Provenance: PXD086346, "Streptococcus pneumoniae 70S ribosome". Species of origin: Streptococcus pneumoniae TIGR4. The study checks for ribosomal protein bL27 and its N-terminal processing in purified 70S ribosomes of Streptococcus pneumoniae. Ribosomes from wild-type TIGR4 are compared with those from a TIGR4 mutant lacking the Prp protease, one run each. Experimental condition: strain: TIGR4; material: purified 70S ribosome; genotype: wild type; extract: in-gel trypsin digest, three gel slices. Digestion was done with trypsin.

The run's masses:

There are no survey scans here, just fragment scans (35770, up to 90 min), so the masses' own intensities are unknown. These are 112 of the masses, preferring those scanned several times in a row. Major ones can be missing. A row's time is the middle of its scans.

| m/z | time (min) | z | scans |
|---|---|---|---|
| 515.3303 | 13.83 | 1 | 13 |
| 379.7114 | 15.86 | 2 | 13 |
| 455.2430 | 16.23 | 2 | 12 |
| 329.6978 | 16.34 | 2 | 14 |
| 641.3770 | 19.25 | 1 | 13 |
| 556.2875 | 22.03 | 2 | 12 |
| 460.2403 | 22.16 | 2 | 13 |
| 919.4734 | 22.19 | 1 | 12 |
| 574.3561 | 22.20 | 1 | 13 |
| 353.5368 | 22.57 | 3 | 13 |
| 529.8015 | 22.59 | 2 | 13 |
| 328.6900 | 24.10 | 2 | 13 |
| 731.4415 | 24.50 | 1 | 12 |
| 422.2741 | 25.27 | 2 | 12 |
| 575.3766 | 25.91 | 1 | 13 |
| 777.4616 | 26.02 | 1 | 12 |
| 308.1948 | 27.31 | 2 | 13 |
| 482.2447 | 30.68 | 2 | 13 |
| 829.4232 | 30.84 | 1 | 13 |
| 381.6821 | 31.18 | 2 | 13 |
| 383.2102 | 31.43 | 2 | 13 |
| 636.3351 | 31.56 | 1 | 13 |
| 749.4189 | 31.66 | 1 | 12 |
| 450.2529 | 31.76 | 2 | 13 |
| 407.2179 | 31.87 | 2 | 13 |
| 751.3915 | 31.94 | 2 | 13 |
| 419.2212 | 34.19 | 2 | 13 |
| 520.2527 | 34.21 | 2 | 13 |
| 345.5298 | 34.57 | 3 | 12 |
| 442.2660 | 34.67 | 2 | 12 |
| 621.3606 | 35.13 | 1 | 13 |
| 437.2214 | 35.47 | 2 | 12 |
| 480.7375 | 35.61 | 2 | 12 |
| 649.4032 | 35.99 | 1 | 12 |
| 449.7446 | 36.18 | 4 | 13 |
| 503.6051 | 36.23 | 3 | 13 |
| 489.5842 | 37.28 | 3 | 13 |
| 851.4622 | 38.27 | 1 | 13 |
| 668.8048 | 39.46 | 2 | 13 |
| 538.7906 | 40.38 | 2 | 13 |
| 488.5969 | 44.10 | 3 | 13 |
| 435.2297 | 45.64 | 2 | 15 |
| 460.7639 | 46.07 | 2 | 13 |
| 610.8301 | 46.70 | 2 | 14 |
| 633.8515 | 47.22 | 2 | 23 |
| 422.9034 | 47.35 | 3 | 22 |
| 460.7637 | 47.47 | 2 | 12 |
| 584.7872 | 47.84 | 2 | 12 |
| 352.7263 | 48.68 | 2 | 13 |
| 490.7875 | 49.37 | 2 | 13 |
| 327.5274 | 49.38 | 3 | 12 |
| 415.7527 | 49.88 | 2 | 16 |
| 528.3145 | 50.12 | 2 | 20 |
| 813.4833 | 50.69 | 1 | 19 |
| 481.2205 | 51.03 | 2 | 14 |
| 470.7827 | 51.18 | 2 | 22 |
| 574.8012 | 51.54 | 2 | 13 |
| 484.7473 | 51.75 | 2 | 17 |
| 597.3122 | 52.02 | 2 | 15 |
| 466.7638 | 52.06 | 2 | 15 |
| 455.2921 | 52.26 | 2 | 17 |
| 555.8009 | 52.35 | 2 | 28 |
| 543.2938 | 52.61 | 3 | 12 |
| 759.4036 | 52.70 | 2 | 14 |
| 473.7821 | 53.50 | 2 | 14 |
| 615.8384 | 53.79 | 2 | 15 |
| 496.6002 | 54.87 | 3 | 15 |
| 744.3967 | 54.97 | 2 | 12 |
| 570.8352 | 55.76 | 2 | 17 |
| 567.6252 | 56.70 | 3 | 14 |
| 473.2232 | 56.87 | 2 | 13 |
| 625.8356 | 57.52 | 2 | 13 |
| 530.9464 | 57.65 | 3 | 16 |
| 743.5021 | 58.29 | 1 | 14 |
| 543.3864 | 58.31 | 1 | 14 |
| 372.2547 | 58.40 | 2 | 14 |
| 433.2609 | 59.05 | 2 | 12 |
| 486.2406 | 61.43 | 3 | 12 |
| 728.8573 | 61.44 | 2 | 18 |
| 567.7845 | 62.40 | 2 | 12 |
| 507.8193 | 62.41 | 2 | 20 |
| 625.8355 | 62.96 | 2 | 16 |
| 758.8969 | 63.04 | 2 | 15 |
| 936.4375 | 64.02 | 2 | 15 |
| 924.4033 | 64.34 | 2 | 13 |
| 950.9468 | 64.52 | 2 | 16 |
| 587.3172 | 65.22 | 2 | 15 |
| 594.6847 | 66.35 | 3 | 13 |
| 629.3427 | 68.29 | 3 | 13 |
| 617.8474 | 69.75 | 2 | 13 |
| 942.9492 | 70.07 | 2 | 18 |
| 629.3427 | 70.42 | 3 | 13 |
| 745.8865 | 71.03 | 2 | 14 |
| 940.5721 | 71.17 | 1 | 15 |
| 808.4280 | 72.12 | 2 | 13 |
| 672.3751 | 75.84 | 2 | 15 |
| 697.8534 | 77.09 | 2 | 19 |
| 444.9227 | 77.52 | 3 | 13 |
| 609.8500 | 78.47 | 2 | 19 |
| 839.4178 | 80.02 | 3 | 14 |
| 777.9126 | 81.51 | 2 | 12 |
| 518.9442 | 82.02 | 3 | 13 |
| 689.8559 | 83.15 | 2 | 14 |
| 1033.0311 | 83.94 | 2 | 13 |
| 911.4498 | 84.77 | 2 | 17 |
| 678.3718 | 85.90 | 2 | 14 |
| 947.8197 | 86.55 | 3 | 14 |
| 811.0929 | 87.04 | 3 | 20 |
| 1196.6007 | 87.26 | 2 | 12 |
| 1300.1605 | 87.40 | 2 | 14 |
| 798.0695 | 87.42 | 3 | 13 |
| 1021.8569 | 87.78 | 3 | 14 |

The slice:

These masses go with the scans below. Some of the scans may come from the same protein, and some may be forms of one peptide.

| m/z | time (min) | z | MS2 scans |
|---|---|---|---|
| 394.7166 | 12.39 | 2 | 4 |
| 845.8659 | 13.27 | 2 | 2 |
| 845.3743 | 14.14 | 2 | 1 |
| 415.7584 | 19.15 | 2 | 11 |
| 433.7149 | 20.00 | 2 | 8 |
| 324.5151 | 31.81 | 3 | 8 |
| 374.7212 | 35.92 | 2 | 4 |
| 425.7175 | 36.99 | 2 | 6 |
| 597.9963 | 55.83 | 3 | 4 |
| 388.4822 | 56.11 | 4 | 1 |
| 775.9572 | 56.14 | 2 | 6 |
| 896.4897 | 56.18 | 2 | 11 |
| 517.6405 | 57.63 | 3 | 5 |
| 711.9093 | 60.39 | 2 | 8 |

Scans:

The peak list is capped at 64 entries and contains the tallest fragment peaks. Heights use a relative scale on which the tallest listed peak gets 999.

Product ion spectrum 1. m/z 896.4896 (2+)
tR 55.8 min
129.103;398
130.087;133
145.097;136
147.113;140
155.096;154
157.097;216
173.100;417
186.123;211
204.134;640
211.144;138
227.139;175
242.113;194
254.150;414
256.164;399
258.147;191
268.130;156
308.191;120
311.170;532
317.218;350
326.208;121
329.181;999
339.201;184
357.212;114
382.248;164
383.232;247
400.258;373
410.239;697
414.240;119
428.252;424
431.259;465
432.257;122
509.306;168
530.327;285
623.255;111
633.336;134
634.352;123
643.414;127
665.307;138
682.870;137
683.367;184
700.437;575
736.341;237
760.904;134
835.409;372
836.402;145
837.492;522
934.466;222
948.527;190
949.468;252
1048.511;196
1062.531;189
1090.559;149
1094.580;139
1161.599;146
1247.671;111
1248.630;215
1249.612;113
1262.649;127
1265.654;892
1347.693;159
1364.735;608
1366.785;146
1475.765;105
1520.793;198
First choice: ATVGVVGNEQHGLVNLGK
Confidence: confident
Lower-ranked matches: n/a
Source protein: Large ribosomal subunit protein uL2 (rplB, Q97SV2)
Peak assignments: {"b4": 329.181, "y12": 1265.654, "b5-H2O": 410.239, "y2": 204.134, "y13": 1364.735, "y7": 700.437, "b4-H2O": 311.170, "y8": 837.492, "y4": 431.259, "b5": 428.252, "b3-H2O": 254.150, "int. VGV": 256.164, "y1-H2O": 129.103, "a5": 400.258, "y3": 317.218, "y5": 530.327, "int. VG": 157.097, "y12-NH3": 1248.630, "y2-H2O": 186.123, "y15": 1520.793, "int. TVG": 258.147, "y9-NH3": 948.527, "y13(2+) isotope": 683.367, "b6-H2O": 509.306, "y13-NH3": 1347.693, "y1": 147.113, "y10": 1094.580, "y13(2+)": 682.870, "a2": 145.097, "y12(2+)": 633.336, "y15(2+)": 760.904, "y1-NH3": 130.087, "y6": 643.414, "b13": 1262.649, "y4-NH3": 414.240, "int. TVGV": 357.212, "y12-H2O": 1247.671, "b15": 1475.765}

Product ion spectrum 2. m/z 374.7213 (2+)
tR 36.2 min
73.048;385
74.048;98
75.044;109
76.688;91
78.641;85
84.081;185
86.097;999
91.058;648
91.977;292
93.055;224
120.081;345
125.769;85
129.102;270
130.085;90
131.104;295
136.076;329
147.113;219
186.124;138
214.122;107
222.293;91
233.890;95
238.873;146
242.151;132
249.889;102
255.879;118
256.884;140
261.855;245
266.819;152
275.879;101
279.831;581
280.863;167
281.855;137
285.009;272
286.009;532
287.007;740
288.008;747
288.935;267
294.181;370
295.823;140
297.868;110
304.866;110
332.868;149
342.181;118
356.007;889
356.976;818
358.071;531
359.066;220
First choice: no reliable match

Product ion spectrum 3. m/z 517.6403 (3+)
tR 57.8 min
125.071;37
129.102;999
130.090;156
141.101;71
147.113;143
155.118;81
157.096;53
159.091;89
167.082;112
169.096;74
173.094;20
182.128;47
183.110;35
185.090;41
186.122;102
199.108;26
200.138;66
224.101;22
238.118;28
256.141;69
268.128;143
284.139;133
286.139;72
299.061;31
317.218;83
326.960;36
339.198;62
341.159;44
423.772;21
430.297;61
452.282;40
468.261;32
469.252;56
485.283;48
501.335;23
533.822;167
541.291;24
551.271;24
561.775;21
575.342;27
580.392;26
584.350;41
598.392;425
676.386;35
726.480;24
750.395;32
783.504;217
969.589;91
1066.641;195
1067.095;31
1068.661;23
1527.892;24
First choice: KAPSTPWGKPALGLK
Confidence: confident
Lower-ranked matches: n/a
Source protein: Large ribosomal subunit protein uL2 (rplB, Q97SV2)
Peak assignments: {"y1-H2O": 129.102, "y6": 598.392, "y8": 783.504, "y10": 1066.641, "y10(2+)": 533.822, "int. PST-H2O": 268.128, "y1": 147.113, "int. PW": 284.139, "int. PS-H2O": 167.082, "int. GK": 186.122, "y9": 969.589, "imm(W)": 159.091, "y3": 317.218, "int. AP": 169.096, "int. PST": 286.139, "int. AP-CO": 141.101, "int. PW-CO": 256.141, "b2": 200.138, "int. PALG": 339.198, "y4": 430.297, "int. PWGK": 469.252, "int. PS-CO": 157.096, "b2-H2O": 182.128, "int. PWG": 341.159, "int. PS": 185.090, "y11(2+)": 584.350, "int. PALGL": 452.282, "b2-NH3": 183.110, "y13(2+)": 676.386, "b7-H2O": 750.395, "b9-H2O(2+)": 468.261, "y11-H2O(2+)": 575.342, "int. TP": 199.108, "y7": 726.480, "y5": 501.335}

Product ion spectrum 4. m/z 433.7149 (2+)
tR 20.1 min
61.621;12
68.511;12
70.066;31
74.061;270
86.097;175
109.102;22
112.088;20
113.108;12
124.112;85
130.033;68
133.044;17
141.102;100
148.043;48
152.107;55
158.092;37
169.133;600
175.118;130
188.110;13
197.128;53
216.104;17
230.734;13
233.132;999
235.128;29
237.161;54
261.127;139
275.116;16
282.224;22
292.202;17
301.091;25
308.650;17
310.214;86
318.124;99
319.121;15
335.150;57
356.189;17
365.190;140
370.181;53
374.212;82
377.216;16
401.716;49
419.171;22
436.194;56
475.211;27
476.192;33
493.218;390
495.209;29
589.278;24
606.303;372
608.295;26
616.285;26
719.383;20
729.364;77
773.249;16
First choice: M(ox)ILGTC(cam)R
Confidence: confident
Lower-ranked matches: n/a
Source protein: Large ribosomal subunit protein uL2 (rplB, Q97SV2)
Peak assignments: {"a2": 233.132, "y4": 493.218, "y5": 606.303, "imm(T)": 74.061, "imm(L/I)": 86.097, "b2": 261.127, "y1": 175.118, "y2-NH3": 318.124, "b3-CH4SO": 310.214, "b3": 374.212, "y2": 335.150, "y3": 436.194, "b2-CH4SO": 197.128, "prec-CH4SO(2+)": 401.716, "y1-NH3": 158.092, "y4-NH3": 476.192, "y4-H2O": 475.211, "y5-NH3": 589.278, "y3-NH3": 419.171, "imm(R-NH3)": 112.088, "y6": 719.383, "imm(C(cam))": 133.044}

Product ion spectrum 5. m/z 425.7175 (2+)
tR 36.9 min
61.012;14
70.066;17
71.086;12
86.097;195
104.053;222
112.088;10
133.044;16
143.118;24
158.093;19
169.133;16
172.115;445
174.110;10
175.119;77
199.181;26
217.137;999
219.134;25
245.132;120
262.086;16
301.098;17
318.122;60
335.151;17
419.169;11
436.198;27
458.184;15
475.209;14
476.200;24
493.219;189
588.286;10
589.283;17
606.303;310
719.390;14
Compared with scan 4, this peptide measures about 15.99 Da lighter. Recurring here: scan 4's y1, y2, y3, y4, y5 and y6. Shifted by that mass: that scan's b2 to 245.132.
First choice: MILGTC(cam)R
Confidence: confident
Lower-ranked matches: n/a
Source protein: Large ribosomal subunit protein uL2 (rplB, Q97SV2)
Peak assignments: {"a2": 217.137, "y5": 606.303, "imm(M)": 104.053, "imm(L/I)": 86.097, "y4": 493.219, "b2": 245.132, "y1": 175.119, "y2-NH3": 318.122, "y3": 436.198, "y1-NH3": 158.093, "y5-NH3": 589.283, "y2": 335.151, "imm(C(cam))": 133.044, "int. TC(cam)": 262.086, "y4-H2O": 475.209, "y6": 719.390, "y3-NH3": 419.169, "imm(R-NH3)": 112.088, "y5-H2O": 588.286}

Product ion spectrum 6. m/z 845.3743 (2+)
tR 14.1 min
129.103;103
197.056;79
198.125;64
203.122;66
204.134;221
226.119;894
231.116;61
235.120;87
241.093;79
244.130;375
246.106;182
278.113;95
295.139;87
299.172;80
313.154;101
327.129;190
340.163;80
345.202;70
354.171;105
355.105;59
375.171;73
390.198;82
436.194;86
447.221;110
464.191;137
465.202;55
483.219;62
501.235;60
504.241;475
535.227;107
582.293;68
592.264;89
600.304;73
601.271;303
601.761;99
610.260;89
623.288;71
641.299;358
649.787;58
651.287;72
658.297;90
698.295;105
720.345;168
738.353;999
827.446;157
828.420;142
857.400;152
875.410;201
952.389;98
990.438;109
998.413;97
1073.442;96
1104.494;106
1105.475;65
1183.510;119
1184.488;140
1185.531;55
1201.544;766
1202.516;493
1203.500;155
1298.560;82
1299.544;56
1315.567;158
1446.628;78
First choice: GSVMNPNDHPHGGGEGK
Confidence: confident
Lower-ranked matches: n/a
Source protein: Large ribosomal subunit protein uL2 (rplB, Q97SV2)
Peak assignments: {"y8": 738.353, "b3-H2O": 226.119, "y12": 1201.544, "y6": 504.241, "b3": 244.130, "y7": 641.299, "y12(2+)": 601.271, "y2": 204.134, "y9": 875.410, "int. PND": 327.129, "y8-H2O": 720.345, "y13": 1315.567, "y9-H2O": 857.400, "int. PNDH": 464.191, "y12-H2O": 1183.510, "y5": 447.221, "y10": 990.438, "int. PHGGGE": 535.227, "y11": 1104.494, "y1-H2O": 129.103, "b9": 952.389, "y13(2+)": 658.297, "y12-H2O(2+)": 592.264, "int. HP": 235.120, "y13-NH3": 1298.560, "y4": 390.198, "y14": 1446.628, "b4": 375.171, "y7-H2O": 623.288, "int. VM-CO": 203.122, "int. VM": 231.116, "y13-NH3(2+)": 649.787}

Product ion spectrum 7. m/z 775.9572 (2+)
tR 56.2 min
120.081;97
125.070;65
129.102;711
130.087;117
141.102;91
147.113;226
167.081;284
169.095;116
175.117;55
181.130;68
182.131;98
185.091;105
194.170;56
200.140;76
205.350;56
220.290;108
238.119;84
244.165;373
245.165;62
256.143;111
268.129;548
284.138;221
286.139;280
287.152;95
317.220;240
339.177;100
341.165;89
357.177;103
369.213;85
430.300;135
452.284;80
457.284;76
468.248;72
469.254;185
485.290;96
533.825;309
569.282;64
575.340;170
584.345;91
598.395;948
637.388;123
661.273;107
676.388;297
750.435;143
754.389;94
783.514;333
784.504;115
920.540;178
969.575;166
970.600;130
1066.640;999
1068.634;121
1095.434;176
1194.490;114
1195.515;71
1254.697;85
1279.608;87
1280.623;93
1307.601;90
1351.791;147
Same neutral mass as scan 3, in a different charge state, but 2 min earlier. Shared peaks include scan 3's y4, y6, y8, y9, y10, y10(2+), y11(2+) and y13(2+).
First choice: KAPSTPWGKPALGLK
Confidence: confident
Lower-ranked matches: n/a
Source protein: Large ribosomal subunit protein uL2 (rplB, Q97SV2)
Peak assignments: {"y10": 1066.640, "y6": 598.395, "y1-H2O": 129.102, "int. PST-H2O": 268.129, "y8": 783.514, "y10(2+)": 533.825, "y13(2+)": 676.388, "int. PS-H2O": 167.081, "int. PST": 286.139, "y3": 317.220, "y1": 147.113, "int. PW": 284.138, "int. PWGK": 469.254, "y11-H2O(2+)": 575.340, "y9": 969.575, "y13": 1351.791, "y4": 430.300, "y1-NH3": 130.087, "int. PW-CO": 256.143, "int. PS": 185.091, "int. APST": 357.177, "b2-H2O": 182.131, "y9(2+)": 485.290, "y11(2+)": 584.345, "y12": 1254.697, "int. PALGL": 452.284, "b2": 200.140, "b5-NH3": 468.248}

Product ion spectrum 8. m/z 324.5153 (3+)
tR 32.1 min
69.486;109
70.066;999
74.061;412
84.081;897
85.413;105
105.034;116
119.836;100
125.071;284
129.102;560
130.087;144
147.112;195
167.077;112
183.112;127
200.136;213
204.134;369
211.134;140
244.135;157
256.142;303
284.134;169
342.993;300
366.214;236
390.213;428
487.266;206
Relative to scan 3, this peptide measures about 579.37 Da lighter. Shared peaks include scan 3's y1. Shifted by that mass, divided by the ion's charge: scan 3's y8 to 204.134 (y2 here), y9 to 390.213 (y3 here), y10 to 487.266 (y4 here), y10(2+) to 244.135 (y4(2+) here).
First choice: KAPSTPWGK
Confidence: confident
Lower-ranked matches: n/a
Source protein: Large ribosomal subunit protein uL2 (rplB, Q97SV2)
Peak assignments: {"imm(P)": 70.066, "imm(K-NH3)": 84.081, "y1-H2O": 129.102, "y3": 390.213, "y1(2+)": 74.061, "y2": 204.134, "b4-H2O": 366.214, "y4": 487.266, "y1": 147.112, "y4(2+)": 244.135, "y1-NH3": 130.087, "b2-NH3": 183.112}

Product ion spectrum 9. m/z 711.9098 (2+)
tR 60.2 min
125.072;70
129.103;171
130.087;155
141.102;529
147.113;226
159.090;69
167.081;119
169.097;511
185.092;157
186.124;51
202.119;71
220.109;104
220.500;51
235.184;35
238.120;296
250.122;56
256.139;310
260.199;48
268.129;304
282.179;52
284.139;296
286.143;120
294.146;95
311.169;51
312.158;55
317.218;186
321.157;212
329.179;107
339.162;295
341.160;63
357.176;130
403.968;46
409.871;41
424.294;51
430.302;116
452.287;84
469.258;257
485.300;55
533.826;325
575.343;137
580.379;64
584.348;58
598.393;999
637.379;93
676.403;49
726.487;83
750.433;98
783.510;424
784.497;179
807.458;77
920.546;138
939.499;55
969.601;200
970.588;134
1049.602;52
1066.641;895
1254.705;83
Relative to scan 3, the neutral mass is about 128.09 Da lighter. Recurring here: that scan's y4, y6, y7, y8, y9, y10, y10(2+) and y11(2+).
First choice: APSTPWGKPALGLK
Confidence: confident
Lower-ranked matches: n/a
Source protein: Large ribosomal subunit protein uL2 (rplB, Q97SV2)
Peak assignments: {"y6": 598.393, "y10": 1066.641, "a2": 141.102, "b2": 169.097, "y8": 783.510, "y10(2+)": 533.826, "int. PW": 284.139, "b3-H2O": 238.120, "b4-H2O": 339.162, "int. PWGK": 469.258, "y1": 147.113, "y9": 969.601, "y3": 317.218, "y1-H2O": 129.103, "int. PS": 185.092, "y1-NH3": 130.087, "y11-H2O(2+)": 575.343, "b4": 357.176, "int. PS-H2O": 167.081, "y4": 430.302, "int. PALGL": 452.287, "y12": 1254.705, "y7": 726.487, "imm(W)": 159.090, "int. PWG": 341.160, "y11(2+)": 584.348, "y9(2+)": 485.300, "int. PAL": 282.179, "y10-NH3": 1049.602, "int. GK": 186.124, "y2": 260.199}

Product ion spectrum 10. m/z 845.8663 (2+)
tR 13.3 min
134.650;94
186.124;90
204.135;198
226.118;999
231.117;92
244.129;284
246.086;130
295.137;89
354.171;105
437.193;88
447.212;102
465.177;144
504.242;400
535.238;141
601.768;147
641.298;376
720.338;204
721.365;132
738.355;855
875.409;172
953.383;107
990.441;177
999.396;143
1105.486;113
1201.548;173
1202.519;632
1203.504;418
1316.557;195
Compared with scan 6, the neutral mass is about 0.98 Da heavier. Recurring here: that scan's b3, y2, y5, y6, y7, y8, y9 and y10. Moved by the same mass, divided by the ion's charge: that scan's b9 to 953.383, y11 to 1105.486, y12 to 1202.519, y12(2+) to 601.768, y13 to 1316.557.
First choice: GSVMNPN(deam)DHPHGGGEGK
Confidence: confident
Lower-ranked matches: n/a
Source protein: Large ribosomal subunit protein uL2 (rplB, Q97SV2)
Peak assignments: {"b3-H2O": 226.118, "y8": 738.355, "y12": 1202.519, "y6": 504.242, "y7": 641.298, "b3": 244.129, "y8-H2O": 720.338, "y2": 204.135, "y13": 1316.557, "y10": 990.441, "y9": 875.409, "y12(2+)": 601.768, "int. PN(deam)DH": 465.177, "y11": 1105.486, "b9": 953.383, "y5": 447.212, "int. VM": 231.117, "y2-H2O": 186.124}

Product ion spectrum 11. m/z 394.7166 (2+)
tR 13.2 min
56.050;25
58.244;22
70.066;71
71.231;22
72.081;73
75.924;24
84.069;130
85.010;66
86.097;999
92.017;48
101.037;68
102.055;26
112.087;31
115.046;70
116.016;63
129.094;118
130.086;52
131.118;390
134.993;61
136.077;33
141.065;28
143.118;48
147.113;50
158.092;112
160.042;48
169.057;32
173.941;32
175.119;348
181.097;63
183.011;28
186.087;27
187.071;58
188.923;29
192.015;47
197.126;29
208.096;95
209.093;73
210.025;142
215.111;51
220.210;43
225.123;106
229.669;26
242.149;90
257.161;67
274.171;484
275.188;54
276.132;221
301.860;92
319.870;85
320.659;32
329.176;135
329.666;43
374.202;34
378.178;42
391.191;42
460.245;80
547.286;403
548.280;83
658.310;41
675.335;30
First choice: LQSGEVR
Confidence: fairly confident
Lower-ranked matches: n/a
Source protein: Large ribosomal subunit protein uL2 (rplB, Q97SV2)
Peak assignments: {"imm(L/I)": 86.097, "y5": 547.286, "y1": 175.119, "b3": 329.176, "y1-NH3": 158.092, "b2-NH3": 225.123, "b2": 242.149, "y4": 460.245, "imm(V)": 72.081, "y2-NH3": 257.161, "int. GE": 187.071, "y6-NH3(2+)": 329.666, "y6-NH3": 658.310, "imm(R-NH3)": 112.087, "y6": 675.335, "imm(E)": 102.055}

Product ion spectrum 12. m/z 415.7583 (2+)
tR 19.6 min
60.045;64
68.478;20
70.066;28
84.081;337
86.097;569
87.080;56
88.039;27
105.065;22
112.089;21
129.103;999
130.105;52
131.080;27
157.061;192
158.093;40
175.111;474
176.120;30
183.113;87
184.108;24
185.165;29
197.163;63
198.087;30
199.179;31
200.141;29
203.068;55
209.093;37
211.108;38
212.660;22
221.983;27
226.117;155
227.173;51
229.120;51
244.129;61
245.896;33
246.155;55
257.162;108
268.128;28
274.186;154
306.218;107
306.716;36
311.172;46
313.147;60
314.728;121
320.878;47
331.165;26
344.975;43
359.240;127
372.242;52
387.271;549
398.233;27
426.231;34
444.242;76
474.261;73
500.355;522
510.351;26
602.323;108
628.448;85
First choice: SDKLIVR
Confidence: confident
Lower-ranked matches: n/a
Source protein: Large ribosomal subunit protein uL2 (rplB, Q97SV2)
Peak assignments: {"imm(L/I)": 86.097, "y3": 387.271, "y4": 500.355, "imm(K-NH3)": 84.081, "y2": 274.186, "y5(2+)": 314.728, "y2-NH3": 257.162, "y5-NH3(2+)": 306.218, "y5": 628.448, "b4": 444.242, "a1": 60.045, "int. DK": 244.129, "b3-H2O": 313.147, "b2": 203.068, "y6(2+)": 372.242, "y1-NH3": 158.093, "b4-H2O": 426.231, "imm(D)": 88.039, "b3": 331.165}

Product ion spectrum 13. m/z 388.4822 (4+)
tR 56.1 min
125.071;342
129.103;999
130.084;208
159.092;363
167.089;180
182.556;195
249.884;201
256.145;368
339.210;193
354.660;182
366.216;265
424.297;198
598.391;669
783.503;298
First choice: KAPSTPWGKPALGLK
Confidence: tentative
Lower-ranked matches: n/a
Source protein: Large ribosomal subunit protein uL2 (rplB, Q97SV2), if the peptide is right
Peak assignments: {"y1-H2O": 129.103, "y6": 598.391, "imm(W)": 159.092, "y8": 783.503, "b4-H2O": 366.216, "y1-NH3": 130.084}

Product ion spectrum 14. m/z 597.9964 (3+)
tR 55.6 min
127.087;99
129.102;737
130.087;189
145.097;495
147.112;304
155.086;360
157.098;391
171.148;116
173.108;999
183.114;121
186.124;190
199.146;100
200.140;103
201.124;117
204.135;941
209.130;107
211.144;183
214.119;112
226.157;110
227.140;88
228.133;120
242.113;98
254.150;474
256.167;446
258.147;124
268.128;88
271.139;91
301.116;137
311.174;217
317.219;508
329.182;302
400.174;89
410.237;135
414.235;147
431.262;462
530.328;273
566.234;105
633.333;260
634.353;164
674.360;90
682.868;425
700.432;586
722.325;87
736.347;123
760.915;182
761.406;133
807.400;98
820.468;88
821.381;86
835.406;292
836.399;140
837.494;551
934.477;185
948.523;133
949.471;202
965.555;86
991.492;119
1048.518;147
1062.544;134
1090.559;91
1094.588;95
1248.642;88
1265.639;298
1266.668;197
Same neutral mass as scan 1, at another charge and at about the same time. Shared peaks include scan 1's y4, y5, y7, y8, y10, y12(2+), y13(2+) and y15(2+).
First choice: ATVGVVGNEQHGLVNLGK
Confidence: confident
Lower-ranked matches: n/a
Source protein: Large ribosomal subunit protein uL2 (rplB, Q97SV2)
Peak assignments: {"y2": 204.135, "y1-H2O": 129.102, "y7": 700.432, "y8": 837.494, "y3": 317.219, "a2": 145.097, "b3-H2O": 254.150, "y4": 431.262, "int. VGV": 256.167, "y13(2+)": 682.868, "int. VG": 157.098, "y1": 147.112, "b4": 329.182, "y5": 530.328, "y12(2+)": 633.333, "b4-H2O": 311.174, "y2-H2O": 186.124, "y1-NH3": 130.087, "y15(2+)": 760.915, "y4-NH3": 414.235, "int. GNE": 301.116, "b5-H2O": 410.237, "y9-NH3": 948.523, "int. TVG": 258.147, "int. TV-H2O": 183.114, "int. NL": 228.133, "int. TV": 201.124, "int. VV-CO": 171.148, "int. VN": 214.119, "int. NL-CO": 200.140, "int. VV": 199.146, "y10": 1094.588, "int. VGN": 271.139, "y13-NH3(2+)": 674.360, "y8-NH3": 820.468, "y12-NH3": 1248.642, "y9": 965.555}

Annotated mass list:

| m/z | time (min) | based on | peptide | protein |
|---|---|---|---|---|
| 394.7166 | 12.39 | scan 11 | LQSGEVR | rplB |
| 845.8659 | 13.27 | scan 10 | GSVMNPN(deam)DHPHGGGEGK | rplB |
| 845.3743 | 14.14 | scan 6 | GSVMNPNDHPHGGGEGK | rplB |
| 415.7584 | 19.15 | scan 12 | SDKLIVR | rplB |
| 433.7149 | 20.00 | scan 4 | M(ox)ILGTC(cam)R | rplB |
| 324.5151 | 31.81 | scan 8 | KAPSTPWGK | rplB |
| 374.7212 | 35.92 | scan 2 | unlabelled | - |
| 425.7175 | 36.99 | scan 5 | MILGTC(cam)R | rplB |
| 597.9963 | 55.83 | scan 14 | ATVGVVGNEQHGLVNLGK | rplB |
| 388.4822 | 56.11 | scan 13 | KAPSTPWGKPALGLK (uncertain) | rplB, if the peptide is right |
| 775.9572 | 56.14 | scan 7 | KAPSTPWGKPALGLK | rplB |
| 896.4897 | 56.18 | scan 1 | ATVGVVGNEQHGLVNLGK | rplB |
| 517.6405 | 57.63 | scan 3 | KAPSTPWGKPALGLK | rplB |
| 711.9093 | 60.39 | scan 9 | APSTPWGKPALGLK | rplB |

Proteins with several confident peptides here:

- Scans 1, 3, 4, 5, 6, 7, 8, 9, 10, 11, 12 and 14: 8 peptides of Large ribosomal subunit protein uL2 (rplB, Q97SV2). These scans cover residues 176-207, 222-238, 244-258 and 266-272 of its 277 residues. Scan 13 may belong here too.